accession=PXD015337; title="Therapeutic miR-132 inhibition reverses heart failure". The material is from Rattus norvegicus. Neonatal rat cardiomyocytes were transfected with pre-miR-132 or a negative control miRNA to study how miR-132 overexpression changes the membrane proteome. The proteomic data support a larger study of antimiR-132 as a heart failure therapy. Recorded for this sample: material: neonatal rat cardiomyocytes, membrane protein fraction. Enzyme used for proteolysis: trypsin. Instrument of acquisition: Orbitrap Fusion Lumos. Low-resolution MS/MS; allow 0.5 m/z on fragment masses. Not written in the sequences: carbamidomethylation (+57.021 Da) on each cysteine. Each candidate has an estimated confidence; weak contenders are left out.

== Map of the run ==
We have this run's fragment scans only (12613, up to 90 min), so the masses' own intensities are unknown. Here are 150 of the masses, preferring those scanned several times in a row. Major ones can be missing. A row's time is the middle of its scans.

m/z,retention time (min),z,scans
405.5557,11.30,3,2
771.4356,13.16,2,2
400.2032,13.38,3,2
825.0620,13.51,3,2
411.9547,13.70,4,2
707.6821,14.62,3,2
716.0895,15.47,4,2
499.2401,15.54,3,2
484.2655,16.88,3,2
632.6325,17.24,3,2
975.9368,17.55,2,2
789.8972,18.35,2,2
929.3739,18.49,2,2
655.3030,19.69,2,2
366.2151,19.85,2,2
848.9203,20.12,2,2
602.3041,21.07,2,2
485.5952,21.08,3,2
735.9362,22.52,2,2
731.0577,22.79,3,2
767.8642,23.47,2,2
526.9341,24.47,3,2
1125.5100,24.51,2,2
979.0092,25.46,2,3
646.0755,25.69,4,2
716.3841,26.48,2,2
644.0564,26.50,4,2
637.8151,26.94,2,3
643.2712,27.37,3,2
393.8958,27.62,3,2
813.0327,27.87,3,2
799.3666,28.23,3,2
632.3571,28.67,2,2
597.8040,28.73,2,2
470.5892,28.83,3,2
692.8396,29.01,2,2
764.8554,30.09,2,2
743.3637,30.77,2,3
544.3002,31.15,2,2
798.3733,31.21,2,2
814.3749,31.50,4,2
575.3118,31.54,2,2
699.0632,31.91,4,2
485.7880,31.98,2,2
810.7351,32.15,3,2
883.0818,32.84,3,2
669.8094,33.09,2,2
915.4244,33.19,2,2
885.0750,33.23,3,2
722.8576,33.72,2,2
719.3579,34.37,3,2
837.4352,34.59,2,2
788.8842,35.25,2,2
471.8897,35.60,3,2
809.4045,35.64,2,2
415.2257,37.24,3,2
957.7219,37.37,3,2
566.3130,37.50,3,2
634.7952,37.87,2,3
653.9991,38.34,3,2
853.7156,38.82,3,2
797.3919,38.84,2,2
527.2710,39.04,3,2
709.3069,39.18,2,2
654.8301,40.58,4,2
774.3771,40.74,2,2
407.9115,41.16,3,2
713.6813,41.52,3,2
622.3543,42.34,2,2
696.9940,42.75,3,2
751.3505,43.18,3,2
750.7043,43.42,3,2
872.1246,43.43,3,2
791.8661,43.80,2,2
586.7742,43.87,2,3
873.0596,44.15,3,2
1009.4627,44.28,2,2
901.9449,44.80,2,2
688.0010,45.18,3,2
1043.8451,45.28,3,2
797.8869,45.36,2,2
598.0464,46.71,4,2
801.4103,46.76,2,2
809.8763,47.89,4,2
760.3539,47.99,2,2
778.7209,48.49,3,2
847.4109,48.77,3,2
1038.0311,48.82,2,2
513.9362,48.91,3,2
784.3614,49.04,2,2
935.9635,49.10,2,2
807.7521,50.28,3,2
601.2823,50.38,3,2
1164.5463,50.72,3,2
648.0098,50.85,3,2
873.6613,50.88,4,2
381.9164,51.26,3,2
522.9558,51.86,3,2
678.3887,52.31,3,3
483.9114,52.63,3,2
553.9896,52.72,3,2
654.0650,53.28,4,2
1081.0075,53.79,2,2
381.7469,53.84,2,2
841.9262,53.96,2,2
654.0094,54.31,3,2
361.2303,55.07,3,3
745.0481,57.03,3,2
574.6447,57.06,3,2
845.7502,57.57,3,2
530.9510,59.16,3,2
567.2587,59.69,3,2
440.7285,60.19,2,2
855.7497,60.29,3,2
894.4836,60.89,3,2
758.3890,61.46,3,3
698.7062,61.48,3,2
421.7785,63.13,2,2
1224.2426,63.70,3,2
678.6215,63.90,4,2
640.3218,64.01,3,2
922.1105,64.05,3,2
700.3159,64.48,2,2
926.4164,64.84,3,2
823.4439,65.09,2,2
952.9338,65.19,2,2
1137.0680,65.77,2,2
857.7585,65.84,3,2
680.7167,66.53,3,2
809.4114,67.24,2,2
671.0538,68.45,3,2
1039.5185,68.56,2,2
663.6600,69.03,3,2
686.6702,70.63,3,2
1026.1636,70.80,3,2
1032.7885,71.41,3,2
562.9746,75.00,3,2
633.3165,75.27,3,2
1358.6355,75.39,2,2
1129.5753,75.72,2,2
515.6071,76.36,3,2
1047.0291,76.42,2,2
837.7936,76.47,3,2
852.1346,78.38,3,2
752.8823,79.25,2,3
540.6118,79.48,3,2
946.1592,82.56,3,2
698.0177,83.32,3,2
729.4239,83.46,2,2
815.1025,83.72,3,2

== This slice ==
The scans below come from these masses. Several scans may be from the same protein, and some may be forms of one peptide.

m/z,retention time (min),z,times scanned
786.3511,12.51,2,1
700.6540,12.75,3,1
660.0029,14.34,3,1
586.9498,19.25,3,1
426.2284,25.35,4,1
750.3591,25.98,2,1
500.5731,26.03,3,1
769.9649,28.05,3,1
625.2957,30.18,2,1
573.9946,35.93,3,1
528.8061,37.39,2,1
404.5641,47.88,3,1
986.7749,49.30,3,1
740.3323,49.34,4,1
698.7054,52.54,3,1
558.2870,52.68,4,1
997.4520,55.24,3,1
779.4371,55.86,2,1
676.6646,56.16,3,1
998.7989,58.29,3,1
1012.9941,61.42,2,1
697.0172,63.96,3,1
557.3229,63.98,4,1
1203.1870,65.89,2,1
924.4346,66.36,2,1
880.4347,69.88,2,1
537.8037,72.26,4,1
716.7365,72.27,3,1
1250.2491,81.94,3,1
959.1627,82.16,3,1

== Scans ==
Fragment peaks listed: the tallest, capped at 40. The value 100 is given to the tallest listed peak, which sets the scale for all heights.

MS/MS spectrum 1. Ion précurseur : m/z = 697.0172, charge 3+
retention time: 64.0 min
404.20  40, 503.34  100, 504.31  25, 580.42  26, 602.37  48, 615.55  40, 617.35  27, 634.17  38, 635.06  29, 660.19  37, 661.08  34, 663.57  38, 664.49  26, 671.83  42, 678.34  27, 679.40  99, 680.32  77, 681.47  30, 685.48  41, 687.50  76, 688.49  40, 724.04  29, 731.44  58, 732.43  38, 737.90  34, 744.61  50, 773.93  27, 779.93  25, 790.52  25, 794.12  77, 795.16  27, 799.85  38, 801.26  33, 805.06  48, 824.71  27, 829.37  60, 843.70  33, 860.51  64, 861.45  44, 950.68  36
Proposed peptide: LKWMQSELNVEEVVNDR
Confidence: 90%
Protein: Protein MIX23 (Mix23, A0A8I5ZWL7)
Peak identities: {"y3": 404.20, "y4": 503.34, "y4 M+1": 504.31, "y5": 602.37, "b10²⁺": 615.55, "b5": 687.50, "b5 M+1": 688.49, "y6": 731.44, "b12²⁺": 744.61, "b13²⁺": 794.12, "b14²⁺": 843.70, "y7": 860.51, "y7 M+1": 861.45}

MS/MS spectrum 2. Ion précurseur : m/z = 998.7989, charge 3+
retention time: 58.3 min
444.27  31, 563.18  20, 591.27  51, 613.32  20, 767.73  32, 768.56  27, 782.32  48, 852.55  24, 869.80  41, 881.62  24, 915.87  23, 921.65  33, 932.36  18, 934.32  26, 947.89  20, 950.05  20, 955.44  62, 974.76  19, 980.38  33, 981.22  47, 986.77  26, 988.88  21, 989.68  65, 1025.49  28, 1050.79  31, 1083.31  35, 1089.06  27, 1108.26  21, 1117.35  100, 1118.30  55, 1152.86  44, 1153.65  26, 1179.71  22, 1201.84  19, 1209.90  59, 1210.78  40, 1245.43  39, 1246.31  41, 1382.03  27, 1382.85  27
Proposed peptide: TEDGSAKAGSDYEYSEGTLVFKPGETQK
Confidence: 90%
Protein: Sodium/calcium exchanger 2 (Slc8a2, P48768)
Peak identities: {"b18-H2O²⁺": 915.87, "y8": 934.32, "b19²⁺": 981.22, "y17²⁺": 988.88, "b24²⁺": 1245.43, "y26²⁺": 1382.85}

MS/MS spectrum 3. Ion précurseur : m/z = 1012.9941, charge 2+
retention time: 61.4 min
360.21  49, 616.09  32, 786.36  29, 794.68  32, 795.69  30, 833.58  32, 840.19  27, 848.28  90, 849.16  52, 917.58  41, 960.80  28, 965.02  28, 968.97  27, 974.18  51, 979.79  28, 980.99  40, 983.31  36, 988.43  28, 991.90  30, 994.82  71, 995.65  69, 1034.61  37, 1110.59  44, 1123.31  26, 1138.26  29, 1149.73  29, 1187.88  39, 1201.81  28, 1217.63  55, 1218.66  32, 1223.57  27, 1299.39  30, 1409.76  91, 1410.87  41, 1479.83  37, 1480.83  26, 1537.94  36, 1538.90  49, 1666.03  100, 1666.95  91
Proposed peptide: FLDGIYVSEKGTVQQPDE
Confidence: 90%
Protein: Large ribosomal subunit protein uL6 (Rpl9, P17077)
Peak identities: {"y3": 360.21, "y5": 616.09, "b15²⁺": 833.58, "y11": 1217.63, "y11 M+1": 1218.66, "b13": 1409.76, "b13 M+1": 1410.87, "y13": 1479.83, "y13 M+1": 1480.83, "b14": 1537.94, "b15": 1666.03, "b15 M+1": 1666.95}

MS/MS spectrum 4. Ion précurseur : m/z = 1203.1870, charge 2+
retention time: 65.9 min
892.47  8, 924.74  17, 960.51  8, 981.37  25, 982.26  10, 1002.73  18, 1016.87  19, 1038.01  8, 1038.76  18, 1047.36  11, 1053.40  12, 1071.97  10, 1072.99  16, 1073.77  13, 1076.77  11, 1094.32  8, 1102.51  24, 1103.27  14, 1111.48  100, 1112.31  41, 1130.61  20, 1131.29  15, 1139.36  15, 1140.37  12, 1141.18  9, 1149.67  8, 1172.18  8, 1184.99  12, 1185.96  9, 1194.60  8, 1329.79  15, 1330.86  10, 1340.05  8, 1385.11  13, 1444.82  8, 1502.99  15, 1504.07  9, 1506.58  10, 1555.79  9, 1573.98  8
Proposed peptide: LAPPLVIKEDEIRESVEIINK
Confidence: 90%
Protein: Ornithine aminotransferase, mitochondrial (Oat, P04182)
Peak identities: {"b10": 1076.77, "y19²⁺": 1111.48, "y11": 1329.79, "y11 M+1": 1330.86, "y12": 1444.82, "y13-H2O": 1555.79, "y13": 1573.98}

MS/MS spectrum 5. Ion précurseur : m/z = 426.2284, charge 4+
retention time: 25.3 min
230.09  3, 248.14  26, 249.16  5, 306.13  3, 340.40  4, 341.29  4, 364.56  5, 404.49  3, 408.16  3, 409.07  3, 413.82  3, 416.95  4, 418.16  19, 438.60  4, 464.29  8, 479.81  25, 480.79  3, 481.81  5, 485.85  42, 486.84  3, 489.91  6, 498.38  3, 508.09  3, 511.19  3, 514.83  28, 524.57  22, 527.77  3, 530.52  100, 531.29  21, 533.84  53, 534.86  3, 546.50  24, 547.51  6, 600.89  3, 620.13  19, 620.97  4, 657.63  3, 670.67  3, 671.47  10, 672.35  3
Proposed peptide: IPRPNRDELFTDTK
Confidence: 99%
Protein: Carnitine O-palmitoyltransferase 2, mitochondrial (Cpt2, P18886)
Peak identities: {"y2": 248.14, "y7-H2O²⁺": 418.16, "b12³⁺": 485.85, "b8²⁺": 489.91, "y13³⁺": 530.52, "b9²⁺": 546.50, "y10²⁺ or b10²⁺": 620.13}

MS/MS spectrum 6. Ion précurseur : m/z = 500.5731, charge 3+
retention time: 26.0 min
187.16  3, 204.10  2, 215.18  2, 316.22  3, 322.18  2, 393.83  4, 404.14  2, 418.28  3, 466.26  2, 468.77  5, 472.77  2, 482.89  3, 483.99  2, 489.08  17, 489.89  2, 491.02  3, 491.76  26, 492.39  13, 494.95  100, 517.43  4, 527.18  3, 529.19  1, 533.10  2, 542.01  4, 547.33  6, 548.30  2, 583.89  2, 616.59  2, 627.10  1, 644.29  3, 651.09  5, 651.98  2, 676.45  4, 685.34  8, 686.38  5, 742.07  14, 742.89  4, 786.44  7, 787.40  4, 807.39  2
Proposed peptide: QASMKDYEETIGK
Confidence: 99%
Protein: Alpha-aminoadipic semialdehyde dehydrogenase (Aldh7a1, Q64057)
Peak identities: {"y2-NH3": 187.16, "parent-H2O³⁺": 494.95, "y5": 547.33, "y5 M+1": 548.30, "y11²⁺": 651.09, "y6": 676.45}

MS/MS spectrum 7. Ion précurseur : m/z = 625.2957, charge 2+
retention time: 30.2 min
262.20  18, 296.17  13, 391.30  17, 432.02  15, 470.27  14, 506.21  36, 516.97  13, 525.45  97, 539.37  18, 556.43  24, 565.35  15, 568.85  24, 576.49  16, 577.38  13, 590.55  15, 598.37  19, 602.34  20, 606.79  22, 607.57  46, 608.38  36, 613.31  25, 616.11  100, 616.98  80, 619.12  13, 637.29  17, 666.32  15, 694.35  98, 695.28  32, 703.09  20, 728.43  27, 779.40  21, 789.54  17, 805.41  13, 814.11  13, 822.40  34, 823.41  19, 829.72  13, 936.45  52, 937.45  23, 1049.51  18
Proposed peptide: LSLNQGMDESR
Confidence: 99%
Protein: Starch-binding domain-containing protein 1 (Stbd1, Q5FVN1)
Peak identities: {"y2": 262.20, "b3-H2O": 296.17, "y3": 391.30, "y4": 506.21, "y9²⁺": 525.45, "b5-NH3": 539.37, "b5": 556.43, "y10²⁺": 568.85, "b6": 613.31, "parent-H2O²⁺": 616.11, "y5": 637.29, "y6": 694.35, "y6 M+1": 695.28, "y7-NH3": 805.41, "y7": 822.40, "y7 M+1": 823.41, "y8": 936.45, "y8 M+1": 937.45, "y9": 1049.51}

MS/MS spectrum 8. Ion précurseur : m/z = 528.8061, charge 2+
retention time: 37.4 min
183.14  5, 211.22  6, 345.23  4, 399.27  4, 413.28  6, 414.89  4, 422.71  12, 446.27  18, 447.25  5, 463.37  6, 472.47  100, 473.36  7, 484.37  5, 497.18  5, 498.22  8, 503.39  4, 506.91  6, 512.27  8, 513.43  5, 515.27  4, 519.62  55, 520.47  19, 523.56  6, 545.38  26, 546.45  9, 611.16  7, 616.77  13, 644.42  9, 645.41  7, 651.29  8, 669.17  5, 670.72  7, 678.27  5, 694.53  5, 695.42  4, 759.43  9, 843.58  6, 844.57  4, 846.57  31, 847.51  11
Proposed peptide: LPSDVVTAVR
Confidence: 99%
Protein: Ornithine aminotransferase, mitochondrial (Oat, P04182)
Peak identities: {"a2": 183.14, "b2": 211.22, "y3": 345.23, "b4": 413.28, "y4": 446.27, "y4 M+1": 447.25, "y9²⁺": 472.47, "a5": 484.37, "b5": 512.27, "parent-H2O²⁺": 519.62, "y5": 545.38, "y5 M+1": 546.45, "y6": 644.42, "b7-H2O": 694.53, "y7": 759.43, "y8": 846.57, "y8 M+1": 847.51}

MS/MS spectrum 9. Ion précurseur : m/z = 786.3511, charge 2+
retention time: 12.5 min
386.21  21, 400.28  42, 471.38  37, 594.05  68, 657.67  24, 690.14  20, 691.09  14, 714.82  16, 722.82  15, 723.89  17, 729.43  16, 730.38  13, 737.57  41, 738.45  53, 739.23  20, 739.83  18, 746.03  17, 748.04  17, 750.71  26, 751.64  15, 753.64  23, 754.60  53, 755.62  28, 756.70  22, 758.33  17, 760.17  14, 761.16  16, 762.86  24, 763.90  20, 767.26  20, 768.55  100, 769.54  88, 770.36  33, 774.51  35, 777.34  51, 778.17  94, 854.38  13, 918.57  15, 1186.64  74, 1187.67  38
Proposed peptide: QEQPGDDTTEAPQR
Confidence: 90%
Protein: Protein OS-9 (Os9, Q5RKH6)
Peak identities: {"b3": 386.21, "y3": 400.28, "y4": 471.38, "y11²⁺": 594.05, "parent-H2O²⁺": 777.34, "b8-NH3": 854.38, "y11": 1186.64, "y11 M+1": 1187.67}

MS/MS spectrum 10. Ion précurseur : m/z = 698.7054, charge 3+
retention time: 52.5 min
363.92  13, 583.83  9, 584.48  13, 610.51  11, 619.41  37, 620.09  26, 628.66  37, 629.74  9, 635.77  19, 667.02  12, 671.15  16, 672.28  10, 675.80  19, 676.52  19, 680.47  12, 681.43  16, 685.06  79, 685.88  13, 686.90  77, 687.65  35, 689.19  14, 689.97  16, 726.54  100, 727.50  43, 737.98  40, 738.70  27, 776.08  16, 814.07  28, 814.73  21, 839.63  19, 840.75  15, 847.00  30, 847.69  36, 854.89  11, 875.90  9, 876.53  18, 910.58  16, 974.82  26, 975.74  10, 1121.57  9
Proposed peptide: RSTCTINYSTALPLAQGIK
Confidence: 90%
Protein: Alpha-aminoadipic semialdehyde dehydrogenase (Aldh7a1, Q64057)
Peak identities: {"y7²⁺": 363.92, "b10-H2O²⁺": 583.83, "b11-H2O²⁺": 619.41, "b11²⁺": 628.66, "b12²⁺": 685.06, "y7": 726.54, "y7 M+1": 727.50, "y8": 839.63, "y16²⁺": 875.90, "y9": 910.58, "b18²⁺": 974.82}

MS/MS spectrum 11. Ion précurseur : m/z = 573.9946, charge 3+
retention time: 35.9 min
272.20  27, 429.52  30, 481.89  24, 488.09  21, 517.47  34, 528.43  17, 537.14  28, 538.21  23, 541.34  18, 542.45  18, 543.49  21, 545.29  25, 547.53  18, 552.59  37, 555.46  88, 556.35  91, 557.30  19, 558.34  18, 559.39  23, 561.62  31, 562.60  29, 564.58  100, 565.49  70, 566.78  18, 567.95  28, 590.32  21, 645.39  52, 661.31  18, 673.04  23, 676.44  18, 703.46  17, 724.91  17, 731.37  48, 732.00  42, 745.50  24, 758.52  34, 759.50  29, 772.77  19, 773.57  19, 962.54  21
Proposed peptide: RLTGQFCVIQTLKR
Confidence: 99%
Protein: Popeye domain-containing protein 1 (Popdc1, Q3BCU4)
Peak identities: {"y7²⁺": 429.52, "b8²⁺": 481.89, "y4": 517.47, "b5": 556.35, "b5 M+1": 557.30, "y5": 645.39, "b6": 703.46, "y6": 758.52, "b8": 962.54}

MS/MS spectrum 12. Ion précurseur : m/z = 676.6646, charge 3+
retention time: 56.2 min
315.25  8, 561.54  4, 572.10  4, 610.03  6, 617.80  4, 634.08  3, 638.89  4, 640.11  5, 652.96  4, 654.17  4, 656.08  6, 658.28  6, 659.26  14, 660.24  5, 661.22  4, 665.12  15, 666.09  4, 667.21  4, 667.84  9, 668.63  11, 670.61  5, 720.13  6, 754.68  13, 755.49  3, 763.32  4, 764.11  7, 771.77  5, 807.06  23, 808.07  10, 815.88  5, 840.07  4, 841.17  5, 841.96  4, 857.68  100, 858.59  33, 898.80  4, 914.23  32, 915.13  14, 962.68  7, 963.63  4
Proposed peptide: NSITSSSDIEDGLHHFLR
Confidence: 90%
Protein: Popeye domain-containing protein 1 (Popdc1, Q3BCU4)
Peak identities: {"b3": 315.25, "b7-H2O": 659.26, "y13-H2O²⁺ or y13-NH3²⁺": 754.68, "y13²⁺": 763.32, "y14²⁺": 807.06, "y15²⁺": 857.68, "y16²⁺": 914.23}

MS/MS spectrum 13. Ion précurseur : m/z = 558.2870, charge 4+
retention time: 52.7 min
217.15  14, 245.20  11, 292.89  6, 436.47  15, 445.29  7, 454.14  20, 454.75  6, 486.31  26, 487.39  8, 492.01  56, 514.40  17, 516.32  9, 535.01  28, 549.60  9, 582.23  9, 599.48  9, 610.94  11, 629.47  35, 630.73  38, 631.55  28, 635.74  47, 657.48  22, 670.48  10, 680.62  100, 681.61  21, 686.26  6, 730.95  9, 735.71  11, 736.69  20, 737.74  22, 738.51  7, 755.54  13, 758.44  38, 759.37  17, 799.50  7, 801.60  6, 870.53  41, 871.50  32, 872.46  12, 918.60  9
Proposed peptide: LHGVRDYAAYNVLEDPELR
Confidence: 90%
Protein: Glutaredoxin-related protein 5, mitochondrial (Glrx5, D4ADD7)
Peak identities: {"y7²⁺": 436.47, "b12³⁺": 454.14, "b13³⁺ or b9²⁺": 492.01, "y4": 514.40, "y5": 629.47, "b11²⁺": 630.73, "b12²⁺": 680.62, "y6": 758.44, "y6 M+1": 759.37, "b14²⁺": 801.60}

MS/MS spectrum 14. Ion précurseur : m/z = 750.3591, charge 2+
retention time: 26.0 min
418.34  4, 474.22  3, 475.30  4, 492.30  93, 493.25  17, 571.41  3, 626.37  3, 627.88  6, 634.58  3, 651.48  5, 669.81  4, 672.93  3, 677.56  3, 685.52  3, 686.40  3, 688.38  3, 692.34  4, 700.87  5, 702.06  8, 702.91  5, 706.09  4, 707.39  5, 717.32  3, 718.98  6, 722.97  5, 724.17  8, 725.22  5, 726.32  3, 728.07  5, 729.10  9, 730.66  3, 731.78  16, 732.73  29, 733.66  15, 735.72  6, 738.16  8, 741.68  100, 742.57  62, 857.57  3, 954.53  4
Proposed peptide: QASMKDYEETIGK
Confidence: 90%
Protein: Alpha-aminoadipic semialdehyde dehydrogenase (Aldh7a1, Q64057)
Peak identities: {"parent-H2O²⁺": 741.68, "y8": 954.53}

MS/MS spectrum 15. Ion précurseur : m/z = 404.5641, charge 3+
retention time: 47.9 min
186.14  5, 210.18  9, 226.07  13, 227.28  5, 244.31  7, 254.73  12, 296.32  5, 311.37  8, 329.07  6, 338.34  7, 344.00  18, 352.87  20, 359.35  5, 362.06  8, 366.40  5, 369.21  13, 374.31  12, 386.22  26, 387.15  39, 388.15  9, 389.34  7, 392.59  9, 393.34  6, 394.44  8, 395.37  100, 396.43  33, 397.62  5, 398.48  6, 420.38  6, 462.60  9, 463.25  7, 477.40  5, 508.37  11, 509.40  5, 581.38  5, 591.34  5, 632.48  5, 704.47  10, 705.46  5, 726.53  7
Proposed peptide: GKYLELLGYR
Confidence: 99%
Protein: Protein transport protein Sec31A (Sec31a, Q9Z2Q1)
Peak identities: {"b2": 186.14, "y4²⁺": 254.73, "b5²⁺": 296.32, "y5²⁺": 311.37, "y2": 338.34, "b6-H2O²⁺": 344.00, "b6²⁺": 352.87, "y3": 395.37, "y3 M+1": 396.43, "y4": 508.37, "b5": 591.34, "b6": 704.47, "b6 M+1": 705.46}

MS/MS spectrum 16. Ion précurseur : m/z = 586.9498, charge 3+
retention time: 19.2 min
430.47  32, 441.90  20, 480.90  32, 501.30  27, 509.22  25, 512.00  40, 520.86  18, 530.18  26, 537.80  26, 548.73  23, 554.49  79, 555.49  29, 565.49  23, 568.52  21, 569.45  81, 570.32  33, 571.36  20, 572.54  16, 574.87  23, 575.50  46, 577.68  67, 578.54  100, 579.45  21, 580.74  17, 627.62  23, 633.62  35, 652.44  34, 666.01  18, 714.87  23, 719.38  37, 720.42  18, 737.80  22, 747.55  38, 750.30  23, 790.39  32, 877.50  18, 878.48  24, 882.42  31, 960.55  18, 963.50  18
Proposed peptide: TKYTGTPQYMSPEQK
Confidence: 90%
Protein: Interferon-induced, double-stranded RNA-activated protein kinase (Eif2ak2, Q63184)
Peak identities: {"y7²⁺": 441.90, "y4": 501.30, "b9²⁺": 520.86, "y9²⁺": 554.49, "y11²⁺": 633.62, "b6": 652.44, "y6": 719.38, "y6 M+1": 720.42, "b8": 877.50, "y7": 882.42}

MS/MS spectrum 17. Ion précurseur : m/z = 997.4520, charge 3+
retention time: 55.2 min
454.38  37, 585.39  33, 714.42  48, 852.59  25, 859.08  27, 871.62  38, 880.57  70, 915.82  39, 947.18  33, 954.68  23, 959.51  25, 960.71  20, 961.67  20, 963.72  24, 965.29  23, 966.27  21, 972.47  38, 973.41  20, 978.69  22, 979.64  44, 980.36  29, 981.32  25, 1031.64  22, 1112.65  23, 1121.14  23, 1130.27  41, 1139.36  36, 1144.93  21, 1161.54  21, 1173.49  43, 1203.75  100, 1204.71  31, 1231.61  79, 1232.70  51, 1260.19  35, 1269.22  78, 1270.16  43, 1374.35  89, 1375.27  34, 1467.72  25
Proposed peptide: AREEEEDSTIEAGDQVSDDTVEMPLPK
Confidence: 90%
Protein: Nucleoprotein TPR (Tpr, F1MA98)
Peak identities: {"y4": 454.38, "y5": 585.39, "y6": 714.42, "b16-H2O²⁺": 871.62, "b16²⁺": 880.57, "y17²⁺": 915.82, "y18-H2O²⁺": 963.72, "y18²⁺": 972.47, "b21²⁺": 1139.36, "b22²⁺": 1203.75, "y11": 1231.61, "y11 M+1": 1232.70, "b23-H2O²⁺": 1260.19, "b23²⁺": 1269.22, "b25²⁺": 1374.35}

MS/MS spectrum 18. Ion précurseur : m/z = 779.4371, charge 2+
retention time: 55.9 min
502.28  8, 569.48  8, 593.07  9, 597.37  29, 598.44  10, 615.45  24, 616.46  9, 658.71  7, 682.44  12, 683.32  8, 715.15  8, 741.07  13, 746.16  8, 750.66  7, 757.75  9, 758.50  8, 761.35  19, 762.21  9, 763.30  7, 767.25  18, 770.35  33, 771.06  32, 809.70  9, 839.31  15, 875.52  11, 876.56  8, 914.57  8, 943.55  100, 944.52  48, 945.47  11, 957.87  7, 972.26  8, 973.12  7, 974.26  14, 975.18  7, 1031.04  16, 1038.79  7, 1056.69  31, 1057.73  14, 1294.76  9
Proposed peptide: ELMKLPSDVVTAVR
Confidence: 90%
Protein: Ornithine aminotransferase, mitochondrial (Oat, P04182)
Peak identities: {"b4": 502.28, "y11²⁺": 593.07, "b5-H2O": 597.37, "b5": 615.45, "b5 M+1": 616.46, "y12²⁺": 658.71, "y13²⁺": 715.15, "parent-H2O²⁺": 770.35, "b8": 914.57, "y9": 943.55, "y9 M+1": 944.52, "y10-H2O": 1038.79, "y10": 1056.69, "y10 M+1": 1057.73}

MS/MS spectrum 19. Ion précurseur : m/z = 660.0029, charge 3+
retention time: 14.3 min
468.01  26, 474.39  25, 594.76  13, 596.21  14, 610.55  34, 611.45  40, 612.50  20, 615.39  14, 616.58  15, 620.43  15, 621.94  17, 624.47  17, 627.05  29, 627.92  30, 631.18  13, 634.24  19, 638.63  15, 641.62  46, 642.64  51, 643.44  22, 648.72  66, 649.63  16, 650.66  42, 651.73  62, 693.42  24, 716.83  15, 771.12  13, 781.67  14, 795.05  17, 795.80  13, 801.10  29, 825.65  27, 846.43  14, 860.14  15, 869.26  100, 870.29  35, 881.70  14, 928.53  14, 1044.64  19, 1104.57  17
Proposed peptide: LQSTGNKAEDLKGTDCIK
Confidence: 90%
Protein: Zinc finger RNA-binding protein (Zfr, Q562A2)
Peak identities: {"y8²⁺": 468.01, "b17³⁺": 611.45, "y6": 693.42, "b15-H2O²⁺": 771.12, "y15²⁺": 825.65, "b16²⁺ or y16-H2O²⁺": 860.14, "y16²⁺": 869.26, "b10": 1044.64}

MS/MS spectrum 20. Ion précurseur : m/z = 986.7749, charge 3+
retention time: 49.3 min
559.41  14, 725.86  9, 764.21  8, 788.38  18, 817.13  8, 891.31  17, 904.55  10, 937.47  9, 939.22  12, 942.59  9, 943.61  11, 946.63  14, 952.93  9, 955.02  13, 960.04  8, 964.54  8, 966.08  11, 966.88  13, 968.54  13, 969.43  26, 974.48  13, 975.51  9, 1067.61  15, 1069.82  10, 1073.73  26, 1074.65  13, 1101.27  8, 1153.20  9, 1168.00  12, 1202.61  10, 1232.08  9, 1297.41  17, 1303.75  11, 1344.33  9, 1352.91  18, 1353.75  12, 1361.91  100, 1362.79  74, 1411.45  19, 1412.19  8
Proposed peptide: HVEMYQWVETEESNEYTEDGQVKK
Confidence: 99%
Protein: Transmembrane protein 43 (Tmem43, Q5XIP9)
Peak identities: {"y5": 559.41, "y13²⁺": 764.21, "b6": 788.38, "y8": 904.55, "y16²⁺": 943.61, "b15²⁺": 946.63, "b7": 974.48, "b7 M+1": 975.51, "y9": 1067.61, "b9": 1202.61, "y21²⁺": 1297.41, "b10": 1303.75, "y22²⁺": 1361.91, "y23²⁺": 1411.45}

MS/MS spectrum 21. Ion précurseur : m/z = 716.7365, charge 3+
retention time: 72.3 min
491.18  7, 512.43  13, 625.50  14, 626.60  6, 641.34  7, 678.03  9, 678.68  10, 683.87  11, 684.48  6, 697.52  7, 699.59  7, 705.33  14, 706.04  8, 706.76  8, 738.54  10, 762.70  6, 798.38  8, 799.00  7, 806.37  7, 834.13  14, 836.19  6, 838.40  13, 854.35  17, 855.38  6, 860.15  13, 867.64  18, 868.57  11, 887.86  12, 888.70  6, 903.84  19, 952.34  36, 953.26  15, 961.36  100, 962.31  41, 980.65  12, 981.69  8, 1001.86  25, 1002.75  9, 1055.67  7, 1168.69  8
Proposed peptide: VQDVENKELLLEILHEVK
Confidence: 99%
Protein: ERO1-like protein alpha (Ero1a, Q8R4A1)
Peak identities: {"y4": 512.43, "y5": 625.50, "y5 M+1": 626.60, "y17³⁺": 683.87, "b12²⁺": 706.04, "y6": 738.54, "b13²⁺": 762.70, "y14²⁺": 854.35, "y7": 867.64, "y7 M+1": 868.57, "b15²⁺": 887.86, "y15²⁺": 903.84, "b16²⁺": 952.34, "y16²⁺": 961.36, "y8": 980.65, "y8 M+1": 981.69, "b17²⁺": 1001.86, "b9": 1055.67, "b10": 1168.69}

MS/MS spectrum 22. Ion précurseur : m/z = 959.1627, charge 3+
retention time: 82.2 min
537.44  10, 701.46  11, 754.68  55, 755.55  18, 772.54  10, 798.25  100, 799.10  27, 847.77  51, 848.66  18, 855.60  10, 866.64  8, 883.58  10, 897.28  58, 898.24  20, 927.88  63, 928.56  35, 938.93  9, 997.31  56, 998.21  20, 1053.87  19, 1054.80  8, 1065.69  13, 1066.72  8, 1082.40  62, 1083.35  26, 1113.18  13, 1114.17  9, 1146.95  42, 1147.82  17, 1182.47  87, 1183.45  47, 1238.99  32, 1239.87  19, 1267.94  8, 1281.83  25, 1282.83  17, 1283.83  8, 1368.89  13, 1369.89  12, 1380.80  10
Proposed peptide: TANLLAEGLSLVVSPDSIHSVAPENEGR
Confidence: 90%
Protein: Transmembrane protein 43 (Tmem43, Q5XIP9)
Peak identities: {"y6": 701.46, "y14²⁺": 754.68, "y7": 772.54, "y15²⁺": 798.25, "y16²⁺": 847.77, "b9": 883.58, "y17²⁺": 897.28, "y19²⁺": 997.31, "y20²⁺": 1053.87, "b11-H2O": 1065.69, "b11-H2O M+1": 1066.72, "y21²⁺": 1082.40, "y22²⁺": 1146.95, "y23²⁺ or b12": 1182.47, "y24²⁺": 1238.99, "b13": 1281.83, "b13 M+1": 1282.83, "b14": 1368.89, "b14 M+1": 1369.89}

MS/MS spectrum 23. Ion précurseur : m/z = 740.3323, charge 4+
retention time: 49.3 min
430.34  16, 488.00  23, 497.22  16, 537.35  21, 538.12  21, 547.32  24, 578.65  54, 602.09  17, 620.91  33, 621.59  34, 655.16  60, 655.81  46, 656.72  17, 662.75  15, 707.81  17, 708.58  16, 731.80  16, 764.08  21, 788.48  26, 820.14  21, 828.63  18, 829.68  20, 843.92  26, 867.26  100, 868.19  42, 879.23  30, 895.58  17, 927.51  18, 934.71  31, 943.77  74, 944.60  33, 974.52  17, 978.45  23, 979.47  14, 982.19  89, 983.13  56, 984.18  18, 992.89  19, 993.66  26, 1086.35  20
The same neutral mass as scan 20, in a different charge state and at about the same time. Shared peaks include scan 20's b6, b7, y13²⁺ and y16²⁺.
Proposed peptide: HVEMYQWVETEESNEYTEDGQVKK
Confidence: 90%
Protein: Transmembrane protein 43 (Tmem43, Q5XIP9)
Peak identities: {"b7²⁺": 488.00, "b4": 497.22, "b8²⁺": 537.35, "b9²⁺": 602.09, "y11²⁺": 655.81, "y13²⁺": 764.08, "b6": 788.48, "y14²⁺": 828.63, "y15²⁺": 879.23, "y16²⁺": 943.77, "b7": 974.52, "y17²⁺": 992.89, "y18²⁺": 1086.35}

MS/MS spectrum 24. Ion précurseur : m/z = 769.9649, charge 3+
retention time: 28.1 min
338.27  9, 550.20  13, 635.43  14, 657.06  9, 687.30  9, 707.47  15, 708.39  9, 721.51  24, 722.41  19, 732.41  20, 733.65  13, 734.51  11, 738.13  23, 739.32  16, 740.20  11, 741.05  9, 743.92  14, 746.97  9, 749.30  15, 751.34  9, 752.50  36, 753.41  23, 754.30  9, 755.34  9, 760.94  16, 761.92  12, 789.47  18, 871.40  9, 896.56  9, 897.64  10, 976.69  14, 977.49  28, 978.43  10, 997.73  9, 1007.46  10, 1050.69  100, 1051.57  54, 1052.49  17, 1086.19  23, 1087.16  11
Proposed peptide: HAFCTDYTTGFCCHCQSR
Confidence: 99%
Protein: Nidogen-2 (Nid2, B5DFC9)
Peak identities: {"y4": 550.20, "y10²⁺": 657.06, "y5": 687.30, "y11²⁺": 707.47, "b6": 732.41, "y7": 1007.46, "y16²⁺": 1050.69, "y17²⁺": 1086.19}

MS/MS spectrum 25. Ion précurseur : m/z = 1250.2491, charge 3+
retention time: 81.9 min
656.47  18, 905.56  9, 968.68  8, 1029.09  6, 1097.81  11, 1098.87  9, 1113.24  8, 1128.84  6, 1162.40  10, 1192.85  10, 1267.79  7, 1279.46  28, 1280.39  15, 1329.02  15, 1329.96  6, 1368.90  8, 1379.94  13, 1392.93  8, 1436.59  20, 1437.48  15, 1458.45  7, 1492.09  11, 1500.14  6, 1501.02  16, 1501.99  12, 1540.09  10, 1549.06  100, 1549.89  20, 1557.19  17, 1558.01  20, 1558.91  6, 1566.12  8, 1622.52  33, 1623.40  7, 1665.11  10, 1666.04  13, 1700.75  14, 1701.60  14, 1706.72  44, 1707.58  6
Proposed peptide: YWASELQNTVAYQCVQLHGGWGYMWEYPIAK
Confidence: 90%
Protein: Long-chain specific acyl-CoA dehydrogenase, mitochondrial (Acadl, P15650)
Peak identities: {"y16²⁺": 968.68, "y19²⁺": 1162.40, "b10": 1192.85, "y21²⁺": 1279.46, "y22²⁺": 1329.02, "y24²⁺": 1436.59, "y12": 1501.02, "y12 M+1": 1501.99, "y26²⁺": 1557.19, "y13": 1558.01, "y13 M+1": 1558.91, "y28²⁺": 1665.11, "y29²⁺": 1700.75}

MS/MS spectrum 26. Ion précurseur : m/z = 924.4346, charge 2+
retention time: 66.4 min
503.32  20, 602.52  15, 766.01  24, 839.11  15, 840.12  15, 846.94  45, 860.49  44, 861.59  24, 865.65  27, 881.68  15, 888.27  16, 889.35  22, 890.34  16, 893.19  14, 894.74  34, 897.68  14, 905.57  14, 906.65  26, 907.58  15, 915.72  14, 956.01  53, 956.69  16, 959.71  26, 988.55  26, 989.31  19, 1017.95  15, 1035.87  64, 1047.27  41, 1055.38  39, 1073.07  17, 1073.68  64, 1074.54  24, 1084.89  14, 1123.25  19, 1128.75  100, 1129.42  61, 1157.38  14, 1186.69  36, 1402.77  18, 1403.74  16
Relative to scan 1, this peptide measures about 241.18 Da lighter. Shared peaks include scan 1's y4, y5 and y7.
Proposed peptide: WMQSELNVEEVVNDR
Confidence: 99%
Protein: Protein MIX23 (Mix23, A0A8I5ZWL7)
Peak identities: {"y4": 503.32, "y5": 602.52, "y13²⁺": 766.01, "y7": 860.49, "y7 M+1": 861.59, "b7": 889.35, "b7 M+1": 890.34, "parent-H2O²⁺": 915.72, "b8": 988.55, "y9": 1073.68, "y9 M+1": 1074.54, "y10": 1186.69, "y12": 1402.77, "y12 M+1": 1403.74}

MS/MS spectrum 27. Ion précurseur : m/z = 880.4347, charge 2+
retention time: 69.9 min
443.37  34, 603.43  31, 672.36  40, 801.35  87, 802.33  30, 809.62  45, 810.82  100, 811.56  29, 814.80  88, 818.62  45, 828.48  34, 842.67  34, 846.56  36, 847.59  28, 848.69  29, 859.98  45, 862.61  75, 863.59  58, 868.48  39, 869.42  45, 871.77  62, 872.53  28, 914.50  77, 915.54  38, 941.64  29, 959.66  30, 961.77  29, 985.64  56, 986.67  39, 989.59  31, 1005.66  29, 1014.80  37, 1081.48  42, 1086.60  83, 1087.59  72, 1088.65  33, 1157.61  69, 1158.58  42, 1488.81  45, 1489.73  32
Proposed peptide: IGDFGLATALENDGNPR
Confidence: 99%
Protein: Interferon-induced, double-stranded RNA-activated protein kinase (Eif2ak2, Q63184)
Peak identities: {"y4": 443.37, "b6": 603.43, "y6": 672.36, "y7": 801.35, "y7 M+1": 802.33, "b9-H2O": 828.48, "b9": 846.56, "parent-H2O²⁺": 871.77, "y8": 914.50, "y8 M+1": 915.54, "b10-H2O": 941.64, "b10": 959.66, "y9": 985.64, "y9 M+1": 986.67, "y10": 1086.60, "y10 M+1": 1087.59, "y11": 1157.61, "y11 M+1": 1158.58, "b15": 1488.81, "b15 M+1": 1489.73}

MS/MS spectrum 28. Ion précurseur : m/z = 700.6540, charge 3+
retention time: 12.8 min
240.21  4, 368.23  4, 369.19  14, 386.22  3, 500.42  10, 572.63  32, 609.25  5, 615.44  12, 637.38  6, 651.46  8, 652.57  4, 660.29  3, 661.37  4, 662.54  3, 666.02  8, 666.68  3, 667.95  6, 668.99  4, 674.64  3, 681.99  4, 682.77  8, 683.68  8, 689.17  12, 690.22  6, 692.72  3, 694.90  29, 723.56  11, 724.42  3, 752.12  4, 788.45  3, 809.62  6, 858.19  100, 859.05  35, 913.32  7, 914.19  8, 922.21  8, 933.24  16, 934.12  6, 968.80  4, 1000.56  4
Proposed peptide: QEQPGDDTTEAPQREAEAK
Confidence: 90%
Protein: Protein OS-9 (Os9, Q5RKH6)
Peak identities: {"b3-H2O": 368.23, "b3-NH3": 369.19, "b3": 386.22, "y9²⁺": 500.42, "y16³⁺": 572.63, "y11²⁺": 615.44, "y12²⁺": 666.02, "parent-H2O³⁺": 694.90, "y13²⁺": 723.56, "y15²⁺": 809.62, "y16²⁺": 858.19, "y17²⁺": 922.21}

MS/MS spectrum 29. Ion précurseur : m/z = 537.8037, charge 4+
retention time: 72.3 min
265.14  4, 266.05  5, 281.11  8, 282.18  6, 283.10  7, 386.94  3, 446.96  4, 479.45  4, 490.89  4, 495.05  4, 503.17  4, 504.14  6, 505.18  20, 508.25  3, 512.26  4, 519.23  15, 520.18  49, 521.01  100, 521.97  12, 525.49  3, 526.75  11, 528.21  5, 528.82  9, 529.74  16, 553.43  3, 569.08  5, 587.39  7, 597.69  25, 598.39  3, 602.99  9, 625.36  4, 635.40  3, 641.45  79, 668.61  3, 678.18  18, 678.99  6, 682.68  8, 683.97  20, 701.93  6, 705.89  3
The same neutral mass as scan 21, at another charge and at about the same time. Shared peaks include that scan's b12²⁺, y4, y5 and y17³⁺.
Proposed peptide: VQDVENKELLLEILHEVK
Confidence: 99%
Protein: ERO1-like protein alpha (Ero1a, Q8R4A1)
Peak identities: {"y4": 512.26, "b9-H2O²⁺": 519.23, "y13³⁺": 526.75, "y15³⁺": 602.99, "y5": 625.36, "b11²⁺": 641.45, "y17³⁺": 683.97, "b12²⁺": 705.89}

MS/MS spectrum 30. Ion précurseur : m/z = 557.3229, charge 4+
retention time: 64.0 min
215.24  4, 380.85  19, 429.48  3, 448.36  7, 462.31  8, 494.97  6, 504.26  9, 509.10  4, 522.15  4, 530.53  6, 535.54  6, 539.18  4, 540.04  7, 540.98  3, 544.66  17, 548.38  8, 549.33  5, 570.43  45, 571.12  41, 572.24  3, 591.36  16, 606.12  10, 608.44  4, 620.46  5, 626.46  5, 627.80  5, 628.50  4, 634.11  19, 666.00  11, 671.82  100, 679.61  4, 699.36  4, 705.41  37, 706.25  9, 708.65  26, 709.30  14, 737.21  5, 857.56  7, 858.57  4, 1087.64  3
Proposed peptide: LTIQGLKDFAPGKPLNCIIK
Confidence: 99%
Protein: Aconitate hydratase, mitochondrial (Aco2, Q9ER34)
Peak identities: {"b2": 215.24, "y6²⁺ or y10³⁺": 380.85, "y7²⁺": 429.48, "b10²⁺": 544.66, "y10²⁺": 570.43, "y16³⁺": 591.36, "y11²⁺": 606.12, "b6-H2O": 608.44, "b6": 626.46, "y17³⁺": 634.11, "y18³⁺": 671.82, "y12²⁺": 679.61, "y19³⁺": 705.41, "b10": 1087.64}

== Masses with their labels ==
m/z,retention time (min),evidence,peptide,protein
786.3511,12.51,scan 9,QEQPGDDTTEAPQR,Os9
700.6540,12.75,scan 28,QEQPGDDTTEAPQREAEAK,Os9
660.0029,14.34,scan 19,LQSTGNKAEDLKGTDCIK,Zfr
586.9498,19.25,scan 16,TKYTGTPQYMSPEQK,Eif2ak2
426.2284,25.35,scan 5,IPRPNRDELFTDTK,Cpt2
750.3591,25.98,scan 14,QASMKDYEETIGK,Aldh7a1
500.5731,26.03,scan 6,QASMKDYEETIGK,Aldh7a1
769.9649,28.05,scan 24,HAFCTDYTTGFCCHCQSR,Nid2
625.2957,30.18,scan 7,LSLNQGMDESR,Stbd1
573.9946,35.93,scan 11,RLTGQFCVIQTLKR,Popdc1
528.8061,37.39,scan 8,LPSDVVTAVR,Oat
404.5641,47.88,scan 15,GKYLELLGYR,Sec31a
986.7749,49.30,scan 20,HVEMYQWVETEESNEYTEDGQVKK,Tmem43
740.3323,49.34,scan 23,HVEMYQWVETEESNEYTEDGQVKK,Tmem43
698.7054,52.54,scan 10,RSTCTINYSTALPLAQGIK,Aldh7a1
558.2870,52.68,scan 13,LHGVRDYAAYNVLEDPELR,Glrx5
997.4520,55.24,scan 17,AREEEEDSTIEAGDQVSDDTVEMPLPK,Tpr
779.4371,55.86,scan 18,ELMKLPSDVVTAVR,Oat
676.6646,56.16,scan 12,NSITSSSDIEDGLHHFLR,Popdc1
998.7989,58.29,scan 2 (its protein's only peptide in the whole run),TEDGSAKAGSDYEYSEGTLVFKPGETQK,Slc8a2 (rests on one peptide)
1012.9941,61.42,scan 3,FLDGIYVSEKGTVQQPDE,Rpl9
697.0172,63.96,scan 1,LKWMQSELNVEEVVNDR,Mix23
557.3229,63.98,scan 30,LTIQGLKDFAPGKPLNCIIK,Aco2
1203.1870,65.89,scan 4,LAPPLVIKEDEIRESVEIINK,Oat
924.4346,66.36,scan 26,WMQSELNVEEVVNDR,Mix23
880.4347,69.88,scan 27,IGDFGLATALENDGNPR,Eif2ak2
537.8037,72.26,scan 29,VQDVENKELLLEILHEVK,Ero1a
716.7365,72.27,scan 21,VQDVENKELLLEILHEVK,Ero1a
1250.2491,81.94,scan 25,YWASELQNTVAYQCVQLHGGWGYMWEYPIAK,Acadl
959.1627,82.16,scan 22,TANLLAEGLSLVVSPDSIHSVAPENEGR,Tmem43

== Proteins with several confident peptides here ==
- Scans 1 and 26: 2 peptides of Protein MIX23 (Mix23, A0A8I5ZWL7). These scans cover residues 109-125 of its 144 residues.
- Scans 4, 8 and 18: 3 peptides of Ornithine aminotransferase, mitochondrial (Oat, P04182). These scans cover residues 359-372 and 414-434 of its 439 residues.
- Scans 6, 10 and 14: 2 peptides of Alpha-aminoadipic semialdehyde dehydrogenase (Aldh7a1, Q64057). These scans cover residues 82-94 and 519-537 of its 539 residues.
- Scans 9 and 28: 2 peptides of Protein OS-9 (Os9, Q5RKH6). These scans cover residues 384-402 of its 666 residues.
- Scans 11 and 12: 2 peptides of Popeye domain-containing protein 1 (Popdc1, Q3BCU4). These scans cover residues 144-157 and 294-311 of its 356 residues.
- Scans 16 and 27: 2 peptides of Interferon-induced, double-stranded RNA-activated protein kinase (Eif2ak2, Q63184). These scans cover residues 389-420 of its 513 residues.
- Scans 20, 22 and 23: 2 peptides of Transmembrane protein 43 (Tmem43, Q5XIP9). These scans cover residues 60-87 and 118-141 of its 400 residues.